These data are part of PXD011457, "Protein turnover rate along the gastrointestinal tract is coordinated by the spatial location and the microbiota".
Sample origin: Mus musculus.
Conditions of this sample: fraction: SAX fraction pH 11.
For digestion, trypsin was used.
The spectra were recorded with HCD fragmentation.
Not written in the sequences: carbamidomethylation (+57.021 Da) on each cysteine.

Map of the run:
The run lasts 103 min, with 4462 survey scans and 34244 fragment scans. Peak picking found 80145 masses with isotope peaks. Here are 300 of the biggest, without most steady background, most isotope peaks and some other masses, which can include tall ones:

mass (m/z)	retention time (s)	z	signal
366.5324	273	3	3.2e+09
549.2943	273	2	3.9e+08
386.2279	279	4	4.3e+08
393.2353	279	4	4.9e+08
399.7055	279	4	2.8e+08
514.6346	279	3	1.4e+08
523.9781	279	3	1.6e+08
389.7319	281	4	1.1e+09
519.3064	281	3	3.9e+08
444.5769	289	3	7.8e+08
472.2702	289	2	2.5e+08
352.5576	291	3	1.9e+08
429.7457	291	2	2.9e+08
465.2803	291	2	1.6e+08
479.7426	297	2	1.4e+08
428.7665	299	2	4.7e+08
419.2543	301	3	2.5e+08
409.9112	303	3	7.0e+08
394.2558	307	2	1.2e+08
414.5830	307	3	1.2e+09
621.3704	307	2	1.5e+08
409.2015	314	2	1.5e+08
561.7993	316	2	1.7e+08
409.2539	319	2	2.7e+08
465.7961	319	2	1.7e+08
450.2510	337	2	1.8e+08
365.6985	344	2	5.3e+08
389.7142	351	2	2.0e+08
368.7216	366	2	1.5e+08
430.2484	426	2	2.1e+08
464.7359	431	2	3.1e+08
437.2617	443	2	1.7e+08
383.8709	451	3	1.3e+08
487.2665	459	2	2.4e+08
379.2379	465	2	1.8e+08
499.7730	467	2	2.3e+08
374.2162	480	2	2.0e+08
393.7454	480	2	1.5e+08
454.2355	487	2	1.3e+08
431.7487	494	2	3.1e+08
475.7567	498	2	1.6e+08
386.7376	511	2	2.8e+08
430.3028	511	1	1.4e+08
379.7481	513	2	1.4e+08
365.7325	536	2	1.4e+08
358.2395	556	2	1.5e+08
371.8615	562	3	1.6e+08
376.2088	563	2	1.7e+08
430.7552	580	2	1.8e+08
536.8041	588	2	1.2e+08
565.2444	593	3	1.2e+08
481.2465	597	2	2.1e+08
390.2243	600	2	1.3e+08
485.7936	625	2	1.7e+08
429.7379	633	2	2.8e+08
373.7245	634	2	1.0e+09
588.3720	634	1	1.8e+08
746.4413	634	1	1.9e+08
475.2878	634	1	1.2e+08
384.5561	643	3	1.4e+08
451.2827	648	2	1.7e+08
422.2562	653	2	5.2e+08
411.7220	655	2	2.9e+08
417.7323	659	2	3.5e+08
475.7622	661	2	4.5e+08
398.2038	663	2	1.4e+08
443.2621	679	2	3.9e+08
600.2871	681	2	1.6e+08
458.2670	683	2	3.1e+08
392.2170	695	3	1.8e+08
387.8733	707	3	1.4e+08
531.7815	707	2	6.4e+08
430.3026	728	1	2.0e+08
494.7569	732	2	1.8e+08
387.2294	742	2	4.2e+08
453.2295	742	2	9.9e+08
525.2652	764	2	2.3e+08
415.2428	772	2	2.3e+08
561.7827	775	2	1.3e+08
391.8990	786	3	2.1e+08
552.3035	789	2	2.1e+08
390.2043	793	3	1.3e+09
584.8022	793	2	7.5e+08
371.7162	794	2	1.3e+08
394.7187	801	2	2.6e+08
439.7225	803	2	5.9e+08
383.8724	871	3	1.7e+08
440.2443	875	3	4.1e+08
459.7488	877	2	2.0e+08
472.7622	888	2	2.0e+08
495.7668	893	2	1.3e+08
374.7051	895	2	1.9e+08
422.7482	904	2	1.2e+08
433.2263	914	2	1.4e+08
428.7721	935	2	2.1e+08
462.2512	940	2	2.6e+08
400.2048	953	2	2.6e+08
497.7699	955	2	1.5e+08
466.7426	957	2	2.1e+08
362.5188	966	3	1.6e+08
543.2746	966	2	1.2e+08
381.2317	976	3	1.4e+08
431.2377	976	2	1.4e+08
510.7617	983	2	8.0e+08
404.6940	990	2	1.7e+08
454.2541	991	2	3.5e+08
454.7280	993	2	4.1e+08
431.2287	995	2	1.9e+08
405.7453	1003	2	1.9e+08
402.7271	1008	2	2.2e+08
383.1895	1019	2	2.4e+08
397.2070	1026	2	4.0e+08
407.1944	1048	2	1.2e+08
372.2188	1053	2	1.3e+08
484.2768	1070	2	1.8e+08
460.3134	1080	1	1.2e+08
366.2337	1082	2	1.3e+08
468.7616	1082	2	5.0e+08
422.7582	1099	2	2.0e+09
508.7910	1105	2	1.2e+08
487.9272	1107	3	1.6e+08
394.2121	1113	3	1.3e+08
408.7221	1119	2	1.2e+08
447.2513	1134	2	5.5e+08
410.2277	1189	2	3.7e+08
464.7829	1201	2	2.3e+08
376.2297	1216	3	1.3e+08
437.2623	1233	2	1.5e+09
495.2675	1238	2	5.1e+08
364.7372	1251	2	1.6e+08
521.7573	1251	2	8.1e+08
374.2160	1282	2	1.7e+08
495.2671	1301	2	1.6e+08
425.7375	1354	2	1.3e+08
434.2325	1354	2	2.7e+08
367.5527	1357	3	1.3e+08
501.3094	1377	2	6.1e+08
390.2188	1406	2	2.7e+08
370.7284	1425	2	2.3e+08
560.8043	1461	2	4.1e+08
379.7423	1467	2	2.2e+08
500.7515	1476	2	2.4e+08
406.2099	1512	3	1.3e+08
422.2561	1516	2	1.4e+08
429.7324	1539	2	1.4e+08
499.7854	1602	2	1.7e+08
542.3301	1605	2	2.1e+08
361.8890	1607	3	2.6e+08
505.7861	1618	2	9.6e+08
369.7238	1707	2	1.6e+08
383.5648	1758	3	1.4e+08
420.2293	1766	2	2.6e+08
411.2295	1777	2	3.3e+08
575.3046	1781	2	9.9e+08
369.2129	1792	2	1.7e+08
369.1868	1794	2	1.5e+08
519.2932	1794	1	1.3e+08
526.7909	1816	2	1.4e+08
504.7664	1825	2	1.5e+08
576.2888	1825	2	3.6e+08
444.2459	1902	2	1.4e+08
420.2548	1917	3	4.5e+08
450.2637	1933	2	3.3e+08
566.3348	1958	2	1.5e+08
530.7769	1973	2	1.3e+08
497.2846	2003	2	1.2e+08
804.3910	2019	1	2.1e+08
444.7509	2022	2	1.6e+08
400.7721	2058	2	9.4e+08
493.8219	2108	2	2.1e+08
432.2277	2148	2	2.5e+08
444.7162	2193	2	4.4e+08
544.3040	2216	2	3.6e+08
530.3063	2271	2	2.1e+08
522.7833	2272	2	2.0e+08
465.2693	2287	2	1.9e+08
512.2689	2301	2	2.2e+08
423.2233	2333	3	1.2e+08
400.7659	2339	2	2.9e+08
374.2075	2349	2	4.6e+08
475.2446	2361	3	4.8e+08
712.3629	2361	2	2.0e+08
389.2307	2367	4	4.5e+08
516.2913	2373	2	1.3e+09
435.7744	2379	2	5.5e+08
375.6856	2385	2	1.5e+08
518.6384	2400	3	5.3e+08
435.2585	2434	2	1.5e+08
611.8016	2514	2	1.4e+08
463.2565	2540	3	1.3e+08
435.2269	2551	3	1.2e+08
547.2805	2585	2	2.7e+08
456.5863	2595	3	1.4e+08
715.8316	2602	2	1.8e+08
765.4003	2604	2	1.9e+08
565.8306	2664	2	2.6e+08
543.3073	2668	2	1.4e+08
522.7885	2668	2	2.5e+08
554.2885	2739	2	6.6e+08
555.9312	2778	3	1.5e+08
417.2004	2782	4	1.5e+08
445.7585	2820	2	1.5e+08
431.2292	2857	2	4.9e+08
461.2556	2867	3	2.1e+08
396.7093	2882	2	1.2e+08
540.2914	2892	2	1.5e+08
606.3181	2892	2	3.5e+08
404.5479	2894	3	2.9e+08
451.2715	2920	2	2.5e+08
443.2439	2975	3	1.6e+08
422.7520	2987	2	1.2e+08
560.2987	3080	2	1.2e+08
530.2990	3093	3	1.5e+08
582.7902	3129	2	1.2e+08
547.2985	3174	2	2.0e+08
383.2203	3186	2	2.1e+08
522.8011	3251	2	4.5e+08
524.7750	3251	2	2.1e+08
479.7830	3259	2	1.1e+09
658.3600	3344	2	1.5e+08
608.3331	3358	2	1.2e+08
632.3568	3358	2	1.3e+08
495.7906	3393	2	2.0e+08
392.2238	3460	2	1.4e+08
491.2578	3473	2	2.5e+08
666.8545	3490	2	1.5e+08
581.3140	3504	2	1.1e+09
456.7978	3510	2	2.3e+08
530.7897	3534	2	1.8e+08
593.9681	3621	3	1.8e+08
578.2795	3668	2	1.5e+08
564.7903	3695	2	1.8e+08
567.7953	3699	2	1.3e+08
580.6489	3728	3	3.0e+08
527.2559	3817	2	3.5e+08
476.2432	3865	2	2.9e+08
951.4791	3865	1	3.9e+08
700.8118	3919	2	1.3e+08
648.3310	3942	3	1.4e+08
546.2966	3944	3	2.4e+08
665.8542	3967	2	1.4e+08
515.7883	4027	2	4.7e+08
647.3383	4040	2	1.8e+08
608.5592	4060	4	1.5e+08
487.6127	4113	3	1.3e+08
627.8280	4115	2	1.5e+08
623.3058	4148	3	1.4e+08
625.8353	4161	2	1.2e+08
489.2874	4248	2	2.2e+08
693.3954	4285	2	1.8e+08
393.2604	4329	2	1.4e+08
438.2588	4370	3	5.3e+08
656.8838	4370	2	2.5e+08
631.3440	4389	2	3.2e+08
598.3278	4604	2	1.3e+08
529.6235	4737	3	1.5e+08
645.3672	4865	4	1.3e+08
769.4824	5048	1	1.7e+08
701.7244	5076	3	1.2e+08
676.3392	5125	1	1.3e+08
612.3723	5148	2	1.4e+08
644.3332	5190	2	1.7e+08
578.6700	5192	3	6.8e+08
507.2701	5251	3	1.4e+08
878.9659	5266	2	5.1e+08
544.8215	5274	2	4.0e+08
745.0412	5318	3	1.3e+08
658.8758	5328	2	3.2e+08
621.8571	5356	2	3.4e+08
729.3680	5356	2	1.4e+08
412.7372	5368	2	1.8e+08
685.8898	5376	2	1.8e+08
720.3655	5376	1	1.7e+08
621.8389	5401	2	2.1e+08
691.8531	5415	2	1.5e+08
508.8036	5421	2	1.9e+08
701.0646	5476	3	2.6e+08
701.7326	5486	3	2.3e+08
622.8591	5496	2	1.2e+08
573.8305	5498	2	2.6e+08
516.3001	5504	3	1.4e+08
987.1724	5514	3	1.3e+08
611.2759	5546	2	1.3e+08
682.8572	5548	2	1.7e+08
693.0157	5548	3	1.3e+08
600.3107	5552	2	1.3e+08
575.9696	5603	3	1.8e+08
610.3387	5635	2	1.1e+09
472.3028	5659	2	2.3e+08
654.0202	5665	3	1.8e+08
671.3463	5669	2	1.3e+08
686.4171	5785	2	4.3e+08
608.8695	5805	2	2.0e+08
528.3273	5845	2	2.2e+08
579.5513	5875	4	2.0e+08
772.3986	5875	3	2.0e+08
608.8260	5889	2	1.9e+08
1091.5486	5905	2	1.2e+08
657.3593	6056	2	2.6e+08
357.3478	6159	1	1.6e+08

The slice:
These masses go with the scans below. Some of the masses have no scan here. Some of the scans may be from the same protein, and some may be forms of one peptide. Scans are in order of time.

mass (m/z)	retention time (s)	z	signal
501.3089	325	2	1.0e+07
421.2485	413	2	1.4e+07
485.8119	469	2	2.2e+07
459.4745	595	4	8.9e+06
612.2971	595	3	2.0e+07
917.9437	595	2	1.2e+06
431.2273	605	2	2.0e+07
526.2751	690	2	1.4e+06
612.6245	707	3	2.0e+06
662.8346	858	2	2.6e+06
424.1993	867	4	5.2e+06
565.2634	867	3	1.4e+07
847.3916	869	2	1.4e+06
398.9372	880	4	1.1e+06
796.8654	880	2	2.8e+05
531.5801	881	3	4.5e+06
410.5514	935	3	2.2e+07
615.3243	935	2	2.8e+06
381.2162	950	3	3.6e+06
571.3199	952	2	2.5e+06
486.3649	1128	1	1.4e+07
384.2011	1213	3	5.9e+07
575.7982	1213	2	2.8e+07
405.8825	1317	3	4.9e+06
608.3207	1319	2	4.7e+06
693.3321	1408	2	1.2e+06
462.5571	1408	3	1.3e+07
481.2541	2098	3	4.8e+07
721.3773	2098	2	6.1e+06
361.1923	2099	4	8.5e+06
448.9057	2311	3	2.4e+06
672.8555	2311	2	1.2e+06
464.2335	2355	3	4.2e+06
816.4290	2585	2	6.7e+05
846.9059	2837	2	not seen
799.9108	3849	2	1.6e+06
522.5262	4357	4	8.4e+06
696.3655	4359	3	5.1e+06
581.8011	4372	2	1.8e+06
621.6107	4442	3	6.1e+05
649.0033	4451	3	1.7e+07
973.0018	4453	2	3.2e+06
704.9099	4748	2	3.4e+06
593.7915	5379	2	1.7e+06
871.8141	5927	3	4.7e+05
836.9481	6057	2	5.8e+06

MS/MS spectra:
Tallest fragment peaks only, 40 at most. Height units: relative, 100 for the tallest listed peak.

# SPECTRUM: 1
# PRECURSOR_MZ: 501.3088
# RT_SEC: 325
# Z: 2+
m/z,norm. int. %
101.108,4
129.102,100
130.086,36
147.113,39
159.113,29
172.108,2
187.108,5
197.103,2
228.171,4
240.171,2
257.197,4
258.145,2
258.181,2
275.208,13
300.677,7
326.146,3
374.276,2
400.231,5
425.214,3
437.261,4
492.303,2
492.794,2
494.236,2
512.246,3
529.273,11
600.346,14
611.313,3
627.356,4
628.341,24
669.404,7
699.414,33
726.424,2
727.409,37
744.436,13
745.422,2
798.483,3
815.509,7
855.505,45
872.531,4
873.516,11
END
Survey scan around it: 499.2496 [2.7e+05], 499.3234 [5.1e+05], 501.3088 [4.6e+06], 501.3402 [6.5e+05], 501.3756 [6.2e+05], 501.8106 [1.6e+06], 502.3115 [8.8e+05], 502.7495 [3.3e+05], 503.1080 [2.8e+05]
Best candidate: SVGREVVKK 0.99
Marked peaks: y1-H2O+ 129.102, b8+ 855.505, y1+ 147.113, b7+ 727.409, y1-NH3+ 130.086, a7+ 699.414, a2+ 159.113, b6+ 628.341, a6+ 600.346, y2+ 275.208, b5+ 529.273, y7+ 815.509, b4+ 400.231, b2+ 187.108, y2-H2O+ 257.197, internal-VK 228.171, Imm-K 101.108, b5-NH3+ 512.246, y7-NH3+ 798.483, b6-NH3+ 611.313, prec-H2O++ 492.303, prec-NH3++ 492.794, y3+ 374.276, y2-NH3+ 258.181

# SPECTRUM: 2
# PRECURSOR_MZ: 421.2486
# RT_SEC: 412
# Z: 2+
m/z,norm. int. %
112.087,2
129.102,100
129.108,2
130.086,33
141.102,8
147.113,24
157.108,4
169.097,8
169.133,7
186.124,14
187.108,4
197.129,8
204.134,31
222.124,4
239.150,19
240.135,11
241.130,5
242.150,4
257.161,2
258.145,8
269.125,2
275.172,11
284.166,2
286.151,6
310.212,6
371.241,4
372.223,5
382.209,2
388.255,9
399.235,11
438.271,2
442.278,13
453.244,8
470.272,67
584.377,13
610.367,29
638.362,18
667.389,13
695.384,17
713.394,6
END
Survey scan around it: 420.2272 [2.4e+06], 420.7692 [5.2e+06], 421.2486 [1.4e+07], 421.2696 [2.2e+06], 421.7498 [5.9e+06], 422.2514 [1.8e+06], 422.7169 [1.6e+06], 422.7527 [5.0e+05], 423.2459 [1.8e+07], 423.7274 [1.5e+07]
Best candidate: RELAPAGK 0.99
Marked peaks: y1-H2O+ 129.102, b4+ 470.272, y1-NH3+ 130.086, y2+ 204.134, a6+ 610.367, y1+ 147.113, b6+ 638.362, b7+ 695.384, y2-H2O+ 186.124, a4+ 442.278, a7+ 667.389, b3+ 399.235, internal-APA 240.135, y3+ 275.172, internal-AP-CO 141.102, y3-NH3+ 258.145, b4-NH3+ 453.244, internal-AP 169.097, b2+ 286.151, y4+ 372.223, a3+ 371.241, y2-NH3+ 187.108, y3-H2O+ 257.161, Imm-R-NH3 112.087, b2-NH3+ 269.125, b3-NH3+ 382.209, b5++ 284.166

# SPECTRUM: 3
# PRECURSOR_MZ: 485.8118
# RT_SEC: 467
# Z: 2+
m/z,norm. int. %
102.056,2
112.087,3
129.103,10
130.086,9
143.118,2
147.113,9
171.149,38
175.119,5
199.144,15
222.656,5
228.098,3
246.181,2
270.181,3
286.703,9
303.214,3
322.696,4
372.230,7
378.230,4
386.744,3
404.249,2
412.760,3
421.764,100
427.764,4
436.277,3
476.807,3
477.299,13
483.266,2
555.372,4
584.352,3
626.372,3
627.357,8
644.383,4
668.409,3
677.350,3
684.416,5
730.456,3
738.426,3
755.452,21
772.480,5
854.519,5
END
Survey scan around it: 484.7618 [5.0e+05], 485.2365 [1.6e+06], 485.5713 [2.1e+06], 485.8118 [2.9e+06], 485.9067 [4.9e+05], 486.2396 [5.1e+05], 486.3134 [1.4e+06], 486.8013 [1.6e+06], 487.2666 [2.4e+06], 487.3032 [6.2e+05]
Best candidate: VVAEIRRK 0.99
Marked peaks: a2+ 171.149, y6-NH3+ 755.452, b2+ 199.144, prec-NH3++ 477.299, y1-H2O+ 129.103, y4++ 286.703, y1-NH3+ 130.086, y1+ 147.113, y7-NH3+ 854.519, y6+ 772.480, y5-NH3+ 684.416, y6-NH3++ 378.230, y4-NH3+ 555.372, y7-NH3++ 427.764, prec-H2O++ 476.807, y7++ 436.277, b3+ 270.181, b6+ 668.409, Imm-R-NH3 112.087, b7++ 412.760, y2+ 303.214, y6++ 386.744, Imm-E 102.056, b7-NH3++ 404.249

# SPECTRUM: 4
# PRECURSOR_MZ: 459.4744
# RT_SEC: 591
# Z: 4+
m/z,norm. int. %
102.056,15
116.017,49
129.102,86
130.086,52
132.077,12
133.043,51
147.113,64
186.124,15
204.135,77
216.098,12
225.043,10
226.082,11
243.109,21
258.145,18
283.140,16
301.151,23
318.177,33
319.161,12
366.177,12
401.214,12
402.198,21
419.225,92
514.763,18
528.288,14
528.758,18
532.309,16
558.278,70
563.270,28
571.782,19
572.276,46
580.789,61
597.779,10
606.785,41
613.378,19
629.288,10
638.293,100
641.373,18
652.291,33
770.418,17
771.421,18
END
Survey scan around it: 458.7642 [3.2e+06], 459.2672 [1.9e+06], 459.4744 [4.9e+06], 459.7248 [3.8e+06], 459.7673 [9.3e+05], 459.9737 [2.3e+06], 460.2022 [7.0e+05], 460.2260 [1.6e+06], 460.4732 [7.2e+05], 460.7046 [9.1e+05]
Best candidate: NQVRRCQGGSCITNGK 0.99
Marked peaks: y4+ 419.225, y1-H2O+ 129.102, y2+ 204.135, y1+ 147.113, y1-NH3+ 130.086, Imm-C(cam) 133.043, b10++ 572.276, b11++ 652.291, y3+ 318.177, b10-H2O++ 563.270, y3-NH3+ 301.151, b2+ 243.109, y4-NH3+ 402.198, b9++ 528.758, y5-NH3++ 258.145, y5+ 532.309, y2-H2O+ 186.124, internal-TN 216.098, y4-H2O+ 401.214, b2-NH3+ 226.082

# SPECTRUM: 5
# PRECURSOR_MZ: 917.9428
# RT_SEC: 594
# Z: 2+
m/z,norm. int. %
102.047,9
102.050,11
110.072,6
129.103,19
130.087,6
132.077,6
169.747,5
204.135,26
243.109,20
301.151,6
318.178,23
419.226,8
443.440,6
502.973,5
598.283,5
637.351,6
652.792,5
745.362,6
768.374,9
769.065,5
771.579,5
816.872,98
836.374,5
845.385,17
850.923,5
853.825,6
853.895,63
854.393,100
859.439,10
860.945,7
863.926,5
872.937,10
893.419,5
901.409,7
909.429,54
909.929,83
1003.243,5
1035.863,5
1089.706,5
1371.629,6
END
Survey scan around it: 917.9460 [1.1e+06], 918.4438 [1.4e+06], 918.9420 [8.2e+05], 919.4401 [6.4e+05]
Same neutral mass as scan 4, in a different charge state and at about the same time. Shared peaks include that scan's b2+, y2+, y3+ and y4+.
Best candidate: NQVRRCQGGSCITNGK 0.90
Marked peaks: prec-NH3++ M+1 909.929, prec-NH3++ 909.429, y2+ 204.135, y3+ 318.178, b2+ 243.109, y1-H2O+ 129.103, y4+ 419.226, y3-NH3+ 301.151, y1-NH3+ 130.087, b5-NH3+ 637.351, y9+ 893.419, b15-NH3++ 836.374

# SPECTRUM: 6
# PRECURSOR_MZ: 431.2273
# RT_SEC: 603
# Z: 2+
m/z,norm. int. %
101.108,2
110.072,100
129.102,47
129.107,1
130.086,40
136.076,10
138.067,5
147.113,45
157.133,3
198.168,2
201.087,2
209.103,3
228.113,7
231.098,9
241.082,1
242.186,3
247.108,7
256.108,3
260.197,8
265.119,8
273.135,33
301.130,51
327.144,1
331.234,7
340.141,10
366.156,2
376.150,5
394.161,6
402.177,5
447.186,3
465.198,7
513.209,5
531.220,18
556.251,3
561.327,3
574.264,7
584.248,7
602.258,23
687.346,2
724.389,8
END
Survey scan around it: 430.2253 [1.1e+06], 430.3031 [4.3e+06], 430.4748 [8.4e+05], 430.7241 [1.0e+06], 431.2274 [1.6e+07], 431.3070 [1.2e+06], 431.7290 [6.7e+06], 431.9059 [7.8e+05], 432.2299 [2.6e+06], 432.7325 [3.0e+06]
Best candidate: HYTEAIK 0.99
Marked peaks: Imm-H 110.072, b2+ 301.130, y1-H2O+ 129.102, y1+ 147.113, y1-NH3+ 130.086, a2+ 273.135, b5+ 602.258, b4+ 531.220, Imm-Y 136.076, internal-TE 231.098, y6+ 724.389, y2+ 260.197, internal-YT 265.119, internal-YTEA 465.198, y3+ 331.234, a5+ 574.264, b5-H2O+ 584.248, internal-YT-H2O 247.108, internal-YTE 394.161, b3+ 402.177, b4-H2O+ 513.209, internal-YTE-H2O 376.150, y5+ 561.327, y2-H2O+ 242.186, internal-EA 201.087, Imm-K 101.108

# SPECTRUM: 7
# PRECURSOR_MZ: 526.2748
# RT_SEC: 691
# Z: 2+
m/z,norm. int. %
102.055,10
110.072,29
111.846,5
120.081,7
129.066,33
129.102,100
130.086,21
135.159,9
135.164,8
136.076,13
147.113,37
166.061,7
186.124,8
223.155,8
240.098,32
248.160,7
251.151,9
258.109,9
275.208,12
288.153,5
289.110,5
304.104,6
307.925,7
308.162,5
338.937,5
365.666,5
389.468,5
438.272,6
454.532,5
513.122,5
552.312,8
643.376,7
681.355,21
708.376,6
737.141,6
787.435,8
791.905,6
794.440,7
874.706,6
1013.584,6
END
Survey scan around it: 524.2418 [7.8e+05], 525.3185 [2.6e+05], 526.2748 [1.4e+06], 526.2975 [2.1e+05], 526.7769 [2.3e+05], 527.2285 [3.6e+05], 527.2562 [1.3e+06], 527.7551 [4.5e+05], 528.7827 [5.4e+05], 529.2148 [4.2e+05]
Best candidate: EQIENYKK 0.99
Marked peaks: y1-H2O+ 129.102, y1+ 147.113, b2-H2O+ 240.098, y5+ 681.355, y1-NH3+ 130.086, Imm-Y 136.076, y2+ 275.208, a1+ 102.055, b2+ 258.109, y4+ 552.312, y6+ 794.440, y3+ 438.272

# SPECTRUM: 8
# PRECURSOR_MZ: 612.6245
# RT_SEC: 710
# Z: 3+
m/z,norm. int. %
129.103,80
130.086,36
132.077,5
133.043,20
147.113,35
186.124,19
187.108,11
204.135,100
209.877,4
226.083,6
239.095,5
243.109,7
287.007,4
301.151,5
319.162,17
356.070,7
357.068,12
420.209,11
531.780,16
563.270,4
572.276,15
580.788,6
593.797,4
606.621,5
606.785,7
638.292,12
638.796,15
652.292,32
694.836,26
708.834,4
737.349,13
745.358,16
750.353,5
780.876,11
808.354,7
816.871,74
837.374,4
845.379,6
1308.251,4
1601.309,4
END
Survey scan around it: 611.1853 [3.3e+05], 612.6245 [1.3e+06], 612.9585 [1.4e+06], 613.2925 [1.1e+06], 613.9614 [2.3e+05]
Compared with scan 5, this peptide measures about 0.98 Da heavier. Shared peaks include scan 5's b2+ and y2+. Moved by the same mass: scan 5's y3+ to 319.162, y4+ to 420.209.
Best candidate: NQVRRCQGGSCITN[Deamidated]GK 0.99
Marked peaks: y2+ 204.135, y1-H2O+ 129.103, b14++ 816.871, y1-NH3+ 130.086, y1+ 147.113, b11++ 652.292, Imm-C(cam) 133.043, y2-H2O+ 186.124, y3+ 319.162, b10++ 572.276, y2-NH3+ 187.108, y4+ 420.209, b14-NH3++ 808.354, b2+ 243.109, b15++ 845.379, b2-NH3+ 226.083, prec-H2O+++ 606.621, y3-H2O+ 301.151, b13-H2O++ 750.353, b10-H2O++ 563.270, b12++ 708.834, y8+ 837.374

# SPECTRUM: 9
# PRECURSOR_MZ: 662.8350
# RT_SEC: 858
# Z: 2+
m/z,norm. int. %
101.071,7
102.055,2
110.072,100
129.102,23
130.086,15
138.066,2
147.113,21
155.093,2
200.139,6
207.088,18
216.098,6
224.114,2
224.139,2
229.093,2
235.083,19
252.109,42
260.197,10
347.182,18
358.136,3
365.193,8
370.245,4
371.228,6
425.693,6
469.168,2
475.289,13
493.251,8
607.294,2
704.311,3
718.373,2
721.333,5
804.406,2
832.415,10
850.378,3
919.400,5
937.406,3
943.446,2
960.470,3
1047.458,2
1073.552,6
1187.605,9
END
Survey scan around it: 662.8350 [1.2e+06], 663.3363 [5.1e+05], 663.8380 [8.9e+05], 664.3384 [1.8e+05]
Best candidate: HNLQNNESQLK 0.99
Marked peaks: Imm-H 110.072, b2+ 252.109, y1-H2O+ 129.102, y1+ 147.113, b2-NH3+ 235.083, b3-H2O+ 347.182, y1-NH3+ 130.086, y4+ 475.289, y2+ 260.197, y7+ 832.415, y10+ 1187.605, b4+ 493.251, b3+ 365.193, Imm-Q 101.071, y9+ 1073.552, b7++ 425.693, internal-SQ 216.098, y3-NH3+ 371.228, b6+ 721.333, b8-H2O+ 919.400, y3-H2O+ 370.245, y8+ 960.470, b7+ 850.378, b8+ 937.406, b6-NH3+ 704.311, internal-NNE 358.136, b5+ 607.294, y8-NH3+ 943.446, a2+ 224.114, Imm-E 102.055, y6+ 718.373, internal-NN 229.093, b9-H2O+ 1047.458

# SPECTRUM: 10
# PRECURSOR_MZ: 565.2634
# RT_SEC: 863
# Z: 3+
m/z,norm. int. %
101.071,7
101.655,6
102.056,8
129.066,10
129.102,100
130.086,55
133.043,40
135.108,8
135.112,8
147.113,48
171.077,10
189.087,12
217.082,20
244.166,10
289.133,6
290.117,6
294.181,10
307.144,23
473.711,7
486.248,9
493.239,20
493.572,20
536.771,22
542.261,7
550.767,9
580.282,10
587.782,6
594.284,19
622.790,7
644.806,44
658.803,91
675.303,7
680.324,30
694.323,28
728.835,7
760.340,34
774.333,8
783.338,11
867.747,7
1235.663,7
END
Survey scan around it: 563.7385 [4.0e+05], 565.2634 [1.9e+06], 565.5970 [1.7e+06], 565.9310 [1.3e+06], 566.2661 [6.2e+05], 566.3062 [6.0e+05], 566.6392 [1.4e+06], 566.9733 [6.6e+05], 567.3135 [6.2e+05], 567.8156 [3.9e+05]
Best candidate: TDEQRCRLQEACK 0.99
Marked peaks: y1-H2O+ 129.102, b10++ 658.803, y1-NH3+ 130.086, y1+ 147.113, Imm-C(cam) 133.043, b11++ 694.323, y2+ 307.144, b2+ 217.082, y11+++ M+1 493.572, y11+++ 493.239, b9++ 594.284, a2+ 189.087, Imm-E 102.056, b12++ 774.333, b7++ 473.711, Imm-Q 101.071, y2-H2O+ 289.133, y2-NH3+ 290.117

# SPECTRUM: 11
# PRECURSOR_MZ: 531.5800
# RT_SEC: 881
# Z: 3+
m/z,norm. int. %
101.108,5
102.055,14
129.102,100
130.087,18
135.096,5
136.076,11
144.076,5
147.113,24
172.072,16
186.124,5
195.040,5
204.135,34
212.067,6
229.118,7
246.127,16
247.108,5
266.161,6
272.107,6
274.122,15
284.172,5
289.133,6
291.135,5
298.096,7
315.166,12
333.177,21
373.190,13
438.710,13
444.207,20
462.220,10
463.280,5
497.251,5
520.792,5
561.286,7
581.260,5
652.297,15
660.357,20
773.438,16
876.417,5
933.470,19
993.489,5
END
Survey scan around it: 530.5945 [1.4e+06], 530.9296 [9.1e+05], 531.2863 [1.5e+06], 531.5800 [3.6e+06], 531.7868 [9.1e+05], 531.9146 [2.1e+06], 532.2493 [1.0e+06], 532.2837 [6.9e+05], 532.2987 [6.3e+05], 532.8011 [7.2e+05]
Best candidate: NGGNQEVEIAHCHK 0.99
Marked peaks: y1-H2O+ 129.102, y1+ 147.113, y3+ 444.207, y1-NH3+ 130.087, b2+ 172.072, y5+ 652.297, Imm-E 102.055, y7-H2O++ 438.710, b3-NH3+ 212.067, y2-H2O+ 266.161, y2+ 284.172, Imm-K 101.108, y4+ 581.260, y8++ 497.251, y4++ 291.135, y8+ 993.489, a2+ 144.076, y7-H2O+ 876.417

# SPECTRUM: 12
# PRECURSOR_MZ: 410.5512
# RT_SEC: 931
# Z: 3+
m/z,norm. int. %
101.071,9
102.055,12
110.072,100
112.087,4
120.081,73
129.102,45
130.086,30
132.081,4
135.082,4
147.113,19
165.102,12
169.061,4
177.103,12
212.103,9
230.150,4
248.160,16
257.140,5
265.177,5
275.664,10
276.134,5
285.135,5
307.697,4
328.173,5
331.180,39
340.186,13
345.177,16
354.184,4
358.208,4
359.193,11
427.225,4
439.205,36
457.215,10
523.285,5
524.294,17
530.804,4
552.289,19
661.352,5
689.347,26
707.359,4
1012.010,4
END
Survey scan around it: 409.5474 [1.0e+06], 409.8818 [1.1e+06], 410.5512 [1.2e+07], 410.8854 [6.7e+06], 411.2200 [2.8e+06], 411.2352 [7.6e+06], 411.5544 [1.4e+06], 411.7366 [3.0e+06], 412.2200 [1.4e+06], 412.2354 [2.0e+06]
Best candidate: EGNRIHFQTK 0.90
Marked peaks: Imm-H 110.072, Imm-F 120.081, y1-H2O+ 129.102, b4-H2O+ 439.205, y1-NH3+ 130.086, b6-H2O+ 689.347, b5-H2O+ 552.289, y1+ 147.113, b6-H2O++ 345.177, y2+ 248.160, a1+ 102.055, y3-NH3+ 359.193, b4+ 457.215, Imm-Q 101.071, internal-FQ 276.134, internal-GNR 328.173, y4+ 523.285, internal-HF-CO 257.140, internal-HF 285.135, b6++ 354.184, y3-H2O+ 358.208, Imm-R-NH3 112.087, y2-H2O+ 230.150, b2-H2O+ 169.061, b6+ 707.359

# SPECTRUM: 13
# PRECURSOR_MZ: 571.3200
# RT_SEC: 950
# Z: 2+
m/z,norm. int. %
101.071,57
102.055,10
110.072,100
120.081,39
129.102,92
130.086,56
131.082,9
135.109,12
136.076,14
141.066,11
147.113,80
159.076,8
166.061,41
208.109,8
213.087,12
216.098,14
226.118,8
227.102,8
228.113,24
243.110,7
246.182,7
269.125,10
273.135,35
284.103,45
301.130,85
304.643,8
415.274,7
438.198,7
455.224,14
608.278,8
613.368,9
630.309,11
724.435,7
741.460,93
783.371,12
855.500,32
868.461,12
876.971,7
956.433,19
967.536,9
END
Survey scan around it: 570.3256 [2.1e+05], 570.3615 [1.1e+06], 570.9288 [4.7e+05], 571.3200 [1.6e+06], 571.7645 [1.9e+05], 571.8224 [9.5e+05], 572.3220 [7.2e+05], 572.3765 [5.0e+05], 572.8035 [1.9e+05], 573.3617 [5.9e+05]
Best candidate: ASQNPERIVK 0.99
Marked peaks: y6+ 741.460, y1-H2O+ 129.102, y1+ 147.113, Imm-Q 101.071, y1-NH3+ 130.086, y7+ 855.500, b7+ 783.371, b2-H2O+ 141.066, Imm-E 102.055, b3-H2O+ 269.125, a2+ 131.082, b2+ 159.076, y2+ 246.182, y6-NH3+ 724.435

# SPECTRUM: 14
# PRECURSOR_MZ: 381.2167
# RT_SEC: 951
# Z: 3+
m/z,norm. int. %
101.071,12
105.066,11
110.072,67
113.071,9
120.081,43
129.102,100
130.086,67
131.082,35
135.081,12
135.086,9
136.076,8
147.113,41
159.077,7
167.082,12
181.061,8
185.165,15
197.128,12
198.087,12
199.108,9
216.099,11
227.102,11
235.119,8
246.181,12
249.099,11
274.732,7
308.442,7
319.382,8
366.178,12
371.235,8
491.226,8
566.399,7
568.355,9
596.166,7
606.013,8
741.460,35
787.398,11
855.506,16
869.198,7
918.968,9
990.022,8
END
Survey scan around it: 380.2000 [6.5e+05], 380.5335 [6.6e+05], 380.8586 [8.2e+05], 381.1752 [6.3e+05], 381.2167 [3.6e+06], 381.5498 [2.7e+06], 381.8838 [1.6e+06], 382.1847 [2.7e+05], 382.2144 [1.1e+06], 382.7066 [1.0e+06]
Same neutral mass as scan 13, at another charge and at about the same time. Shared peaks include that scan's b2+, y1+, y2+, y6+ and y7+.
Best candidate: ASQNPERIVK 0.99
Marked peaks: y1-H2O+ 129.102, y1-NH3+ 130.086, y1+ 147.113, a2+ 131.082, y6+ 741.460, y7+ 855.506, Imm-Q 101.071, y2+ 246.181, y6++ 371.235, b2+ 159.077

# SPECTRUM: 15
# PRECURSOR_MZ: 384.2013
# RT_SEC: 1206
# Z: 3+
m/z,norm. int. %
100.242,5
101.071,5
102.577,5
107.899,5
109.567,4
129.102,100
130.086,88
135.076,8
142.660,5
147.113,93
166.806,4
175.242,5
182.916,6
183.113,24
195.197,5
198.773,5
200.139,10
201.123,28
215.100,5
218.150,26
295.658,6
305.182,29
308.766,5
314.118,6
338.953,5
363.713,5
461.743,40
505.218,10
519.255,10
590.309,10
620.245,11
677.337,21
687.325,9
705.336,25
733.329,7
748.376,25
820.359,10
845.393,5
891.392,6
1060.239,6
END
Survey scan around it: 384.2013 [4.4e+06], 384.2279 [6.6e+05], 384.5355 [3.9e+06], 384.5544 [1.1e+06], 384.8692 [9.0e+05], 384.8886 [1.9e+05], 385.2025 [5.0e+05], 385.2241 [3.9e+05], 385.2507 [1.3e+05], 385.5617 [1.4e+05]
Best candidate: LDCRTSLSAK 0.99
Marked peaks: y1-H2O+ 129.102, y1+ 147.113, y1-NH3+ 130.086, y8++ 461.743, y3+ 305.182, a2+ 201.123, y2+ 218.150, a6+ 705.336, internal-CRTS 505.218, y9++ 519.255, y2-H2O+ 200.139, b6+ 733.329

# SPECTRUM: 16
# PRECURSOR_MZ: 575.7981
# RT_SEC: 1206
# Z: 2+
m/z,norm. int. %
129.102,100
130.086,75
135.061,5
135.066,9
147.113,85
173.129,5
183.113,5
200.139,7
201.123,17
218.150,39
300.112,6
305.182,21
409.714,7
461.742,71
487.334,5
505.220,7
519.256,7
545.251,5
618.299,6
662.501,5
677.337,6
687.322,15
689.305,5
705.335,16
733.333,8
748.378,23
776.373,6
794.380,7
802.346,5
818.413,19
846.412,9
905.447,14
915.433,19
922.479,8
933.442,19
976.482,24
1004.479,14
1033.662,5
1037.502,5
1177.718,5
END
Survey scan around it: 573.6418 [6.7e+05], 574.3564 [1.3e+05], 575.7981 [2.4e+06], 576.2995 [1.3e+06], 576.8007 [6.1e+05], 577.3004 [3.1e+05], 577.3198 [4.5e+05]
Same neutral mass as scan 15, in a different charge state and at about the same time. Shared peaks include scan 15's b6+, y1+, y2+, y3+, y8++ and y9++.
Best candidate: LDCRTSLSAK 0.99
Marked peaks: y1-H2O+ 129.102, y1+ 147.113, y1-NH3+ 130.086, y8++ 461.742, y2+ 218.150, a9+ 976.482, y3+ 305.182, b8-H2O+ 915.433, a7+ 818.413, b8+ 933.442, a2+ 201.123, a6+ 705.335, y8-NH3+ 905.447, b9+ 1004.479, b7+ 846.412, b6+ 733.333, y8+ 922.479, y2-H2O+ 200.139, internal-CRTS 505.220, y9++ 519.256, y9+ 1037.502, b4+ 545.251

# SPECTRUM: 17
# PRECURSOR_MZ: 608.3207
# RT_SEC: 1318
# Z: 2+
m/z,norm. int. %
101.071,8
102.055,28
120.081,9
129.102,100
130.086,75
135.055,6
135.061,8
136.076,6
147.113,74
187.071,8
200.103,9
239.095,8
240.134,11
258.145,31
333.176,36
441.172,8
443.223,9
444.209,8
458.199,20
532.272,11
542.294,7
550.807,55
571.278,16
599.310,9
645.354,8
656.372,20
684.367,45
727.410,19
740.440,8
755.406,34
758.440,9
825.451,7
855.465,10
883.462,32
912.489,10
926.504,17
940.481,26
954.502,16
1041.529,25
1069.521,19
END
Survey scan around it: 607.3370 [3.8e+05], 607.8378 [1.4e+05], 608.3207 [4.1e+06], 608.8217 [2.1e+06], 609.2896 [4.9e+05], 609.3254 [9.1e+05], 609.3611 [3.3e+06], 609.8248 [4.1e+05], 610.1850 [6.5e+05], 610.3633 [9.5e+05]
Best candidate: DGERIIAQGEK 0.99
Marked peaks: y1-H2O+ 129.102, y1-NH3+ 130.086, y1+ 147.113, y10++ 550.807, b6+ 684.367, y3+ 333.176, b7+ 755.406, b8+ 883.462, y2-H2O+ 258.145, Imm-E 102.055, b9+ 940.481, a10+ 1041.529, b4+ 458.199, a6+ 656.372, a7+ 727.410, b10+ 1069.521, b5+ 571.278, y5+ 532.272, a8+ 855.465, a9+ 912.489, y7+ 758.440, y4-H2O+ 443.223, internal-AQ 200.103, prec-H2O++ 599.310, y4-NH3+ 444.209, internal-GE 187.071, b4-NH3+ 441.172, y6+ 645.354, Imm-Q 101.071, y10-NH3++ 542.294

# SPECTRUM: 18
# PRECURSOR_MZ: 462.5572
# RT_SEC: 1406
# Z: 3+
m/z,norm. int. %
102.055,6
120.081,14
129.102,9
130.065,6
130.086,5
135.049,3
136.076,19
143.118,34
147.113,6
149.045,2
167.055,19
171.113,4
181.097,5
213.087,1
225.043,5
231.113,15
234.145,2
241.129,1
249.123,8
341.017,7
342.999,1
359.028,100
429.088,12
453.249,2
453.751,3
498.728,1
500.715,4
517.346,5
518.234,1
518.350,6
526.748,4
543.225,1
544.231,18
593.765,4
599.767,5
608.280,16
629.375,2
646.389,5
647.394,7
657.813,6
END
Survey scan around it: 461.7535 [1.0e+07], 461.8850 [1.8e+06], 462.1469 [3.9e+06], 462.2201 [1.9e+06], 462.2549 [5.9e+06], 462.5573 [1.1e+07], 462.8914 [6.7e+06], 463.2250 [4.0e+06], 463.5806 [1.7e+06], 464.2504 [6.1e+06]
Best candidate: AVYCRCWRSK 0.99
Marked peaks: a2+ 143.118, Imm-Y 136.076, y8++ 608.280, y1-H2O+ 129.102, y9++ 657.813, y1+ 147.113, y8-NH3++ 599.767, y1-NH3+ 130.086, b2+ 171.113, y7++ 526.748, y2+ 234.145, y7-NH3++ 518.234

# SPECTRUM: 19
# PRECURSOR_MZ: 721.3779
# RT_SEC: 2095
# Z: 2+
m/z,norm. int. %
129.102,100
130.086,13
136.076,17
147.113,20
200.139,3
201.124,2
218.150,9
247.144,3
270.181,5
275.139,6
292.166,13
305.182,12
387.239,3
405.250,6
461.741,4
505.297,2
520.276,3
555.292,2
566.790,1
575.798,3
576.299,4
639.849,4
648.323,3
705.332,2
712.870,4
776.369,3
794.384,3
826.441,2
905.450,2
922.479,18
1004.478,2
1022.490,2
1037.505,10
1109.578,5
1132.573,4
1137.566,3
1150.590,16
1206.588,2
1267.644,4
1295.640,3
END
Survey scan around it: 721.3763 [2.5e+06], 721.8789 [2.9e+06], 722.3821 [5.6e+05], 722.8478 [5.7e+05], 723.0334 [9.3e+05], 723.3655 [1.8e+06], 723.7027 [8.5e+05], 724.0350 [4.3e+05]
Compared with scan 15, the neutral mass is about 291.16 Da heavier. Shared peaks include scan 15's y1+, y2+, y3+ and y8++.
Best candidate: YKLDCRTSLSAK 0.99
Marked peaks: y1-H2O+ 129.102, y1+ 147.113, y8+ 922.479, Imm-Y 136.076, y10+ 1150.590, b2+ 292.166, y1-NH3+ 130.086, y3+ 305.182, y9+ 1037.505, y2+ 218.150, b2-NH3+ 275.139, b3+ 405.250, a9+ 1109.578, y11++ 639.849, prec-NH3++ 712.870, y8++ 461.741, a11+ 1267.644, y10-H2O+ 1132.573, y10++ M+1 576.299, b4+ 520.276, y2-H2O+ 200.139, b9+ 1137.566, b11++ 648.323, b11+ 1295.640, y10++ 575.798, b3-H2O+ 387.239, y8-NH3+ 905.450, y2-NH3+ 201.124, b10-H2O+ 1206.588, y5+ 505.297, y10-H2O++ 566.790

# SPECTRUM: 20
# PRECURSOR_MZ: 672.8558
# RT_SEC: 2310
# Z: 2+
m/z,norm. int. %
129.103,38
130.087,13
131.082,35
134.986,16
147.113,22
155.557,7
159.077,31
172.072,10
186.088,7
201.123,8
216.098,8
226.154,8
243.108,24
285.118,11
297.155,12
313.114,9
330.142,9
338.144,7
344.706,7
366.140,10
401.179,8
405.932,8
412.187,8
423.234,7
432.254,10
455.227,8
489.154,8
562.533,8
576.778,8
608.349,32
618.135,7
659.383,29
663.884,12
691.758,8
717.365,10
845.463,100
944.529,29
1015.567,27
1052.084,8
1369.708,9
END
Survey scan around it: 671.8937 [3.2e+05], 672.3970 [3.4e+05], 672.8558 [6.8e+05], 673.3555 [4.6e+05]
Best candidate: SAGNAVWLNREK 0.99
Marked peaks: y6+ 845.463, y1-H2O+ 129.103, a2+ 131.082, b2+ 159.077, y5+ 659.383, y7+ 944.529, y8+ 1015.567, internal-AGN 243.108, y1+ 147.113, y1-NH3+ 130.087, internal-GN 172.072, y3+ 432.254, b4+ 330.142, b4-NH3+ 313.114, b3+ 216.098, b5+ 401.179, internal-NA 186.088, y6++ 423.234

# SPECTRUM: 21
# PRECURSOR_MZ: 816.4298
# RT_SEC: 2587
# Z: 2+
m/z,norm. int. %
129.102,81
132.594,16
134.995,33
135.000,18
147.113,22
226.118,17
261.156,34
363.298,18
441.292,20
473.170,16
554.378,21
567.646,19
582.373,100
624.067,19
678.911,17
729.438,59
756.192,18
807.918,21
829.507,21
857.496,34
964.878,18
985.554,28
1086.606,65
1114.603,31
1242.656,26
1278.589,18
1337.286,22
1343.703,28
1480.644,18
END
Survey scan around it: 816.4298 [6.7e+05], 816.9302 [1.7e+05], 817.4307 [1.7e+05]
Best candidate: GGRVVIFQQEQENK 0.99
Marked peaks: b6+ 582.373, y1-H2O+ 129.102, a10+ 1086.606, b7+ 729.438, b8+ 857.496, y2+ 261.156, b10+ 1114.603, y11-H2O+ 1343.703, b9+ 985.554, b11+ 1242.656, y1+ 147.113, a6+ 554.378, a8+ 829.507, prec-NH3++ 807.918

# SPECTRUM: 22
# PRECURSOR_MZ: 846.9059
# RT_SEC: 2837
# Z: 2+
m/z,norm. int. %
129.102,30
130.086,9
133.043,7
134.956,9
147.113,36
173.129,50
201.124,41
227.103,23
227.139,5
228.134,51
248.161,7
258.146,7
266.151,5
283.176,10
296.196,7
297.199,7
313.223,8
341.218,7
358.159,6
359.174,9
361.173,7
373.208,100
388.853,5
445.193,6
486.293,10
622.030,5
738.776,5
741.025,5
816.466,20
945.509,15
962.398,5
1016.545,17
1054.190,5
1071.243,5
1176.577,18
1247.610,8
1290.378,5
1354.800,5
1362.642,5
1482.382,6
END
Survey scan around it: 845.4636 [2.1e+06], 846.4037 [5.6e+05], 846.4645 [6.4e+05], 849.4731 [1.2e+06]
Best candidate: SLEDACAEAQRVNTK as its M+1 isotope 0.99
Marked peaks: a2+ 173.129, b2+ 201.124, y1+ 147.113, y1-H2O+ 129.102, y7+ 816.466, y10+ 1176.577, y9+ 1016.545, y8+ 945.509, y1-NH3+ 130.086, y11+ 1247.610, Imm-C(cam) 133.043, y2+ 248.161, b4+ 445.193, internal-LED 358.159, y12+ 1362.642

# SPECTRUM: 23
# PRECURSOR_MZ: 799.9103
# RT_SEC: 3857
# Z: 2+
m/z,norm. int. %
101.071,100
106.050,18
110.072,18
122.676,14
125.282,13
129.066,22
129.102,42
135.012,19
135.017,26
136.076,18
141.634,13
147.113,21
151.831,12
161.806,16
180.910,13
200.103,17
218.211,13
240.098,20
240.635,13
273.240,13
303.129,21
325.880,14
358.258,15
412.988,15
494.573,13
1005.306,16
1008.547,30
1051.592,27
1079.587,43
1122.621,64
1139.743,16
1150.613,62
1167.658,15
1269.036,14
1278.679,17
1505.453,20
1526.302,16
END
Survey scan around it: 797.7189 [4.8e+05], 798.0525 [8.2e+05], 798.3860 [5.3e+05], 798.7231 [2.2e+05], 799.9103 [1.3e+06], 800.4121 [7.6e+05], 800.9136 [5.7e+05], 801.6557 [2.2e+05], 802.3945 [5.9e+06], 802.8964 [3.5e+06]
Best candidate: [Gln->pyro-Glu]-QKEERLLQAAQQSS 0.90
Marked peaks: Imm-Q 101.071, a10+ 1122.621, b10+ 1150.613, b9+ 1079.587, b8+ 1008.547, a9+ 1051.592, y3-H2O+ 303.129, y1+ 106.050, b11+ 1278.679

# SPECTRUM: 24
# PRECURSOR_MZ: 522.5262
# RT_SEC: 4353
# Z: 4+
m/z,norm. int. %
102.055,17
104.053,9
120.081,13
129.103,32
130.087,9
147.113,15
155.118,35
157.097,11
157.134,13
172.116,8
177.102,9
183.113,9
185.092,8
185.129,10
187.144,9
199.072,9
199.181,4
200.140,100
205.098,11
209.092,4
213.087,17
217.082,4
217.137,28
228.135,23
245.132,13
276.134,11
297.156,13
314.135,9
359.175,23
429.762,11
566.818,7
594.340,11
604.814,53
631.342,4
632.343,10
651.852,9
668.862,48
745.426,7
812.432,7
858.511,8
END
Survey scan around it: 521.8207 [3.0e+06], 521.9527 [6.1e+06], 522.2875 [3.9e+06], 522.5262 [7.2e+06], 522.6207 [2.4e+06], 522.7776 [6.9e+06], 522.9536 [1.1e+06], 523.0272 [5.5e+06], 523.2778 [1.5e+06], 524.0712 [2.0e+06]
Best candidate: MINLSEPDTIDERAINKK 0.90
Marked peaks: y1-H2O+ 129.103, a2+ 217.137, b3+ 359.175, Imm-E 102.055, y1+ 147.113, b2+ 245.132, y7++ 429.762, y10++ 594.340, Imm-M 104.053, internal-SEP 314.135, y1-NH3+ 130.087, y11++ 651.852, y7+ 858.511

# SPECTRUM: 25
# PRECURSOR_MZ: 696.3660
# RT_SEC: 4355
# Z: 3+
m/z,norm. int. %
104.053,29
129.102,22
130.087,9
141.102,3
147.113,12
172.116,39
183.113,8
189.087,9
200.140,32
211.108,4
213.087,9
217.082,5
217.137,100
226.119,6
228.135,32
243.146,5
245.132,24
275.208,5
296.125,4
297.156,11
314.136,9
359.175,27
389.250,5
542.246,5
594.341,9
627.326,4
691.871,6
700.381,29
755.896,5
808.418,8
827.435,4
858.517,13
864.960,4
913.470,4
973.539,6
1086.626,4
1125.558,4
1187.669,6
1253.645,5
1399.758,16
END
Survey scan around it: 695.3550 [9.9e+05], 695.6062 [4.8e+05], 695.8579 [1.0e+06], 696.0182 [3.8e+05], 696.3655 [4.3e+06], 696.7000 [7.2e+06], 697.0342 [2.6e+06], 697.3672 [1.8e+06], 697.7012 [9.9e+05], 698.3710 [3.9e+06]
Same neutral mass as scan 24, at another charge and at about the same time. The peaks in common include scan 24's b2+, b3+, y1+, y7+ and y10++.
Best candidate: MINLSEPDTIDERAINKK 0.99
Marked peaks: a2+ 217.137, internal-IN 228.135, internal-IN-CO 200.140, y12++ 700.381, Imm-M 104.053, b3+ 359.175, b2+ 245.132, y1-H2O+ 129.102, y12+ 1399.758, y7+ 858.517, y1+ 147.113, y10++ 594.341, y1-NH3+ 130.087, internal-PD 213.087, internal-SEP 314.136, internal-SE-CO 189.087, y14++ 808.418, y8+ 973.539, y10+ 1187.669, y12-NH3++ 691.871, internal-PDTID 542.246, internal-NK 243.146, y13-H2O++ 755.896, y2+ 275.208, internal-SE 217.082, y3+ 389.250, y16-NH3++ 913.470, y9+ 1086.626, internal-SEP-H2O 296.125, y15++ 864.960

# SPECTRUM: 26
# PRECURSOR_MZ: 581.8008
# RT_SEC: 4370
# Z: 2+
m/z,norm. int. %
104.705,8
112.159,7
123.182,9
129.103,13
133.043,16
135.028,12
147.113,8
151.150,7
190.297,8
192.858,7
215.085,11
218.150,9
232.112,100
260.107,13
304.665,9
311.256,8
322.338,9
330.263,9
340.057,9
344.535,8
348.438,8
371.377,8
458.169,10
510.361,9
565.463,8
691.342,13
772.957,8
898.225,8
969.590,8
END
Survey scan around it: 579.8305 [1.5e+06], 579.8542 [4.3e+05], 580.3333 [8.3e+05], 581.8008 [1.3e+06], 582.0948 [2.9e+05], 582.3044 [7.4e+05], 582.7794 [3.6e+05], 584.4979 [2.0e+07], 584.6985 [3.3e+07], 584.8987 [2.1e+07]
Best candidate: CVLVWEGTAK 0.80
Marked peaks: a2+ 232.112, a1+ 133.043, b2+ 260.107, y1-H2O+ 129.103, y6+ 691.342, y2+ 218.150, y1+ 147.113

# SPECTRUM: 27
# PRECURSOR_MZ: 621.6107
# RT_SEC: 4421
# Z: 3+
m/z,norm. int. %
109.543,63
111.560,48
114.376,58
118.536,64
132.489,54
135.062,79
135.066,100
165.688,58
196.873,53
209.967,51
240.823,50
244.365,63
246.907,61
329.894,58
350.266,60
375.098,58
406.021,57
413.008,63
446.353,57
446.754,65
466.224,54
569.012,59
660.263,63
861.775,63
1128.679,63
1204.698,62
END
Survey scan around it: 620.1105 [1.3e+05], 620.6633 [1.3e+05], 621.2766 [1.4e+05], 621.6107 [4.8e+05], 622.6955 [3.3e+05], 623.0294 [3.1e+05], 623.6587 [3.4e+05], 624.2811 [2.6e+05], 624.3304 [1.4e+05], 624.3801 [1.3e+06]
Best candidate: not identified

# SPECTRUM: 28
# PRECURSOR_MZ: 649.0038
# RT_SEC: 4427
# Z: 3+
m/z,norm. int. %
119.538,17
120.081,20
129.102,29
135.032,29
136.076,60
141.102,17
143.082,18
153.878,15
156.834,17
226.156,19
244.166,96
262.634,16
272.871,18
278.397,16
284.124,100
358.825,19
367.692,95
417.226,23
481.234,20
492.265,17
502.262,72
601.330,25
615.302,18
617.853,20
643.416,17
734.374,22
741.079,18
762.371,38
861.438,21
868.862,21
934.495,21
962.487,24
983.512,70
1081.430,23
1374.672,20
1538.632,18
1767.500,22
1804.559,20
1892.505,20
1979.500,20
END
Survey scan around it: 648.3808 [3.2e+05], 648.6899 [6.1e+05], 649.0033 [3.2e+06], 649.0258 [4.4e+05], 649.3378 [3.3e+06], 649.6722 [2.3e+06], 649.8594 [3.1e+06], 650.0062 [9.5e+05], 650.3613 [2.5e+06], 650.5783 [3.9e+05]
Best candidate: LGCRQFVTPADVVSGNPK 0.90
Marked peaks: internal-PAD 284.124, y2+ 244.166, y5+ 502.262, y10+ 983.512, b6+ 762.371, y1-H2O+ 129.102, y6+ 601.330, b8+ 962.487, a6+ 734.374, a8+ 934.495, b7+ 861.438, Imm-F 120.081, y2-H2O+ 226.156, b5+ 615.302, y10++ 492.265

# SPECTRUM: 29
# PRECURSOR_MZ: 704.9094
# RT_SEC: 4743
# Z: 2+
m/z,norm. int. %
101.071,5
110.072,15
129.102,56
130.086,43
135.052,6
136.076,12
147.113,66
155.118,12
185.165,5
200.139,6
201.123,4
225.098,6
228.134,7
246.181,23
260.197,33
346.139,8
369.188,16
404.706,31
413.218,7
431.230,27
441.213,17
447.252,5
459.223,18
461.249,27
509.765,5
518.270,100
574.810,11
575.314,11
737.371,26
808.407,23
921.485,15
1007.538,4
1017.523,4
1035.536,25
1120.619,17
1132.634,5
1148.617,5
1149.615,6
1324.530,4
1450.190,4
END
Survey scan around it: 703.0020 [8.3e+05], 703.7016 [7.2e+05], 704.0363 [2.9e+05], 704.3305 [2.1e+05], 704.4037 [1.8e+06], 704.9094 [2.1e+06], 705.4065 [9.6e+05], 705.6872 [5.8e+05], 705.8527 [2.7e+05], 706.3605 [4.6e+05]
Best candidate: HSRLQDAINILK as its M+1 isotope 0.99
Marked peaks: b9++ 518.270, y1+ 147.113, y1-H2O+ 129.102, y1-NH3+ 130.086, y2+ 260.197, b7++ 404.706, b8++ 461.249, b6+ 737.371, b9+ 1035.536, b7+ 808.407, a10+ 1120.619, b6++ 369.188, Imm-H 110.072, b8+ 921.485, b10++ M+1 575.314, b10++ 574.810, internal-IN 228.134, b10+ M+1 1149.615, internal-IN-CO 200.139, b2+ 225.098, b10+ 1148.617, Imm-Q 101.071, a9+ 1007.538, b9-H2O+ 1017.523

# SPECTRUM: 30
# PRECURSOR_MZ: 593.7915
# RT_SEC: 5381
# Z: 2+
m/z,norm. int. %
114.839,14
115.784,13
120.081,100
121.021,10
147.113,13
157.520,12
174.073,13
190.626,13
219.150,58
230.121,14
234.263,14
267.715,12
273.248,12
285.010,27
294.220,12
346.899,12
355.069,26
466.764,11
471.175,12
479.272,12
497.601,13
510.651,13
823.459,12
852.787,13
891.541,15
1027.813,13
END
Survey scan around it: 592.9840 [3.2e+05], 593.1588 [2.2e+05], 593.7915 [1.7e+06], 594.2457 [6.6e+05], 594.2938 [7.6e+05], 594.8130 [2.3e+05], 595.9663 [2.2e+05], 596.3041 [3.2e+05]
Best candidate: no peptide assigned

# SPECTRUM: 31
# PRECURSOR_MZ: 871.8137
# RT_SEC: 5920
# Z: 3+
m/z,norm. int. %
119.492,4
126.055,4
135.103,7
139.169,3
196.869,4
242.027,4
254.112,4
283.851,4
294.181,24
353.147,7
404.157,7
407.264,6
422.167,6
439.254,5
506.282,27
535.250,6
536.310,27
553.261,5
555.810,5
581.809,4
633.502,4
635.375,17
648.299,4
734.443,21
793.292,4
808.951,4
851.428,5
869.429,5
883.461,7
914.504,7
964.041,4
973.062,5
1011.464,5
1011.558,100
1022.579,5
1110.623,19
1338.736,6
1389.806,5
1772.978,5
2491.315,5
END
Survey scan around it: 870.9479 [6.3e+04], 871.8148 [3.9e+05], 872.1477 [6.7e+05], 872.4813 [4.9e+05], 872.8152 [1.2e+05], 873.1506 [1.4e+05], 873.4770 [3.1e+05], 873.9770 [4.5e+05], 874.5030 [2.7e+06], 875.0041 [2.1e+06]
Best candidate: EGPSSIVQAPPVLEVVPPLGRQESK 0.60
Marked peaks: y9+ 1011.558, y9++ 506.282, internal-PPVLE 536.310, internal-PPV 294.181, y10+ 1110.623, internal-PPVLEV 635.375, b4-H2O+ 353.147, y8+ 914.504, internal-PPVL 407.264, y12+ 1338.736, b6-H2O+ 553.261, b9+ 869.429, b9-H2O+ 851.428, y10++ 555.810, internal-PVLE 439.254, y18-NH3++ 964.041

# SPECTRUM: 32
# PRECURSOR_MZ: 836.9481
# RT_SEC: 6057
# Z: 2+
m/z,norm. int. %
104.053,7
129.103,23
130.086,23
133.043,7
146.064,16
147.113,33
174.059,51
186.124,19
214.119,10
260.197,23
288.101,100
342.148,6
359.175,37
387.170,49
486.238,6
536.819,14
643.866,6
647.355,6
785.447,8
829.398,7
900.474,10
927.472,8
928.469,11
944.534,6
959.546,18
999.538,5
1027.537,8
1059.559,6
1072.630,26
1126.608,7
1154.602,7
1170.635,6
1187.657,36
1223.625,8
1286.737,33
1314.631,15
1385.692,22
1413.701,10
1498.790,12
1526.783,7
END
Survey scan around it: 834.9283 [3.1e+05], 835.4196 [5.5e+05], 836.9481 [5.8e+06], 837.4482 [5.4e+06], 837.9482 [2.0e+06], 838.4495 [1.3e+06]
Best candidate: [Acetyl]-MNVVDLGRVGACVLK 0.99
Marked peaks: b2+ 288.101, b1+ 174.059, b3+ 387.170, a3+ 359.175, y11+ 1187.657, y1+ 147.113, y12+ 1286.737, y10+ 1072.630, y1-NH3+ 130.086, y1-H2O+ 129.103, y2+ 260.197, internal-NV-CO 186.124, y9+ 959.546, a1+ 146.064, b12+ 1314.631, y10++ 536.819, a14+ 1498.790, b13+ 1413.701, internal-NV 214.119, b8+ 927.472, b11+ 1154.602, Imm-C(cam) 133.043, b14+ 1526.783, Imm-M 104.053, a11+ 1126.608, b4+ 486.238, y12++ 643.866, y6+ 647.355, y11-NH3+ 1170.635

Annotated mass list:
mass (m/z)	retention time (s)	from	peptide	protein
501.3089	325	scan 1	SVGREVVKK	Hsd17b4
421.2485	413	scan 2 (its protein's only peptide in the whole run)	RELAPAGK	Afg1l (rests on one peptide)
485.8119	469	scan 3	VVAEIRRK	Hsd17b4
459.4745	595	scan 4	NQVRRCQGGSCITNGK	Clca1
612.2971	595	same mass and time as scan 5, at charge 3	NQVRRCQGGSCITNGK	Clca1
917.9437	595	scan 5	NQVRRCQGGSCITNGK	Clca1
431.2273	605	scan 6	HYTEAIK	Stip1
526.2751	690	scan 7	EQIENYKK	Fut8
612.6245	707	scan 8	NQVRRCQGGSCITN[Deamidated]GK	Clca1
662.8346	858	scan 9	HNLQNNESQLK	Smc2
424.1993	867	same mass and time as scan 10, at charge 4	TDEQRCRLQEACK	Prkar2a
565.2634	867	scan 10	TDEQRCRLQEACK	Prkar2a
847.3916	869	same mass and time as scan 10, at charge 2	TDEQRCRLQEACK	Prkar2a
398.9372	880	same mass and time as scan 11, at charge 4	NGGNQEVEIAHCHK	Prkar2a
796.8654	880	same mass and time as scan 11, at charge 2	NGGNQEVEIAHCHK	Prkar2a
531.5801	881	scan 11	NGGNQEVEIAHCHK	Prkar2a
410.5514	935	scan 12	EGNRIHFQTK	Hsd17b4
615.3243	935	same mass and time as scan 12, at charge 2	EGNRIHFQTK	Hsd17b4
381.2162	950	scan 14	ASQNPERIVK	Mrpl39
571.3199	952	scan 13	ASQNPERIVK	Mrpl39
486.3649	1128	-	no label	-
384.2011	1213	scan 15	LDCRTSLSAK	Vdac3
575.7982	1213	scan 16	LDCRTSLSAK	Vdac3
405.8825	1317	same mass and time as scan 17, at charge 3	DGERIIAQGEK	Prkar2a
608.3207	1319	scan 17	DGERIIAQGEK	Prkar2a
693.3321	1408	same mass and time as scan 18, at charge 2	AVYCRCWRSK	Cisd1
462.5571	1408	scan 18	AVYCRCWRSK	Cisd1
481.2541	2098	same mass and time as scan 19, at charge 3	YKLDCRTSLSAK	Vdac3
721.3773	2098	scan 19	YKLDCRTSLSAK	Vdac3
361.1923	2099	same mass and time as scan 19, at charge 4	YKLDCRTSLSAK	Vdac3
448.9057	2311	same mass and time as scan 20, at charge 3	SAGNAVWLNREK	Yars2
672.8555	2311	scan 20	SAGNAVWLNREK	Yars2
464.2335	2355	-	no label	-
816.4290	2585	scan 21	GGRVVIFQQEQENK	Ppp2r2a
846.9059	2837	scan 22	SLEDACAEAQRVNTK as its M+1 isotope	Smc2
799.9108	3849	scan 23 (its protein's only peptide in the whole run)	[Gln->pyro-Glu]-QKEERLLQAAQQSS	Pet100 (rests on one peptide)
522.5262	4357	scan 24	MINLSEPDTIDERAINKK	Pls1
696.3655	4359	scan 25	MINLSEPDTIDERAINKK	Pls1
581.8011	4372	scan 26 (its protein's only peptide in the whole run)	CVLVWEGTAK (uncertain)	Prpf3, if the peptide is right (rests on one peptide)
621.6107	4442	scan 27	no label	-
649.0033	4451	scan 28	LGCRQFVTPADVVSGNPK	Pls1 (or a close relative)
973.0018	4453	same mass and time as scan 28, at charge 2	LGCRQFVTPADVVSGNPK	Pls1 (or a close relative)
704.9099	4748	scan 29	HSRLQDAINILK as its M+1 isotope	Lrpprc
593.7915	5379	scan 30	no label	-
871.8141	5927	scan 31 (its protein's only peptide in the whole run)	EGPSSIVQAPPVLEVVPPLGRQESK (uncertain)	Cdc42ep4, if the peptide is right (rests on one peptide)
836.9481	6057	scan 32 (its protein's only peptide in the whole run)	[Acetyl]-MNVVDLGRVGACVLK	Prxl2b (rests on one peptide)

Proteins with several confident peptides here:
- Scans 1, 3 and 12: 3 peptides of Peroxisomal multifunctional enzyme type 2 (Hsd17b4, P51660). These scans cover residues 58-65, 579-588 and 636-644 of its 735 residues.
- Scans 9 and 22: 2 peptides of Structural maintenance of chromosomes protein 2 (Smc2, Q8CG48). These scans cover residues 298-312 and 899-909 of its 1191 residues.
- Scans 10, 11 and 17: 3 peptides of cAMP-dependent protein kinase type II-alpha regulatory subunit (Prkar2a, P12367). These scans cover residues 120-132, 281-291 and 316-329 of its 401 residues.
- Scans 15, 16 and 19: 2 peptides of Non-selective voltage-gated ion channel VDAC3 (Vdac3, Q60931). These scans cover residues 225-236 of its 283 residues.
- Scans 24, 25 and 28: 2 peptides of Plastin-1 (Pls1, Q3V0K9). These scans cover residues 168-185 and 346-363 of its 630 residues. 1 of the peptides could also come from a close relative.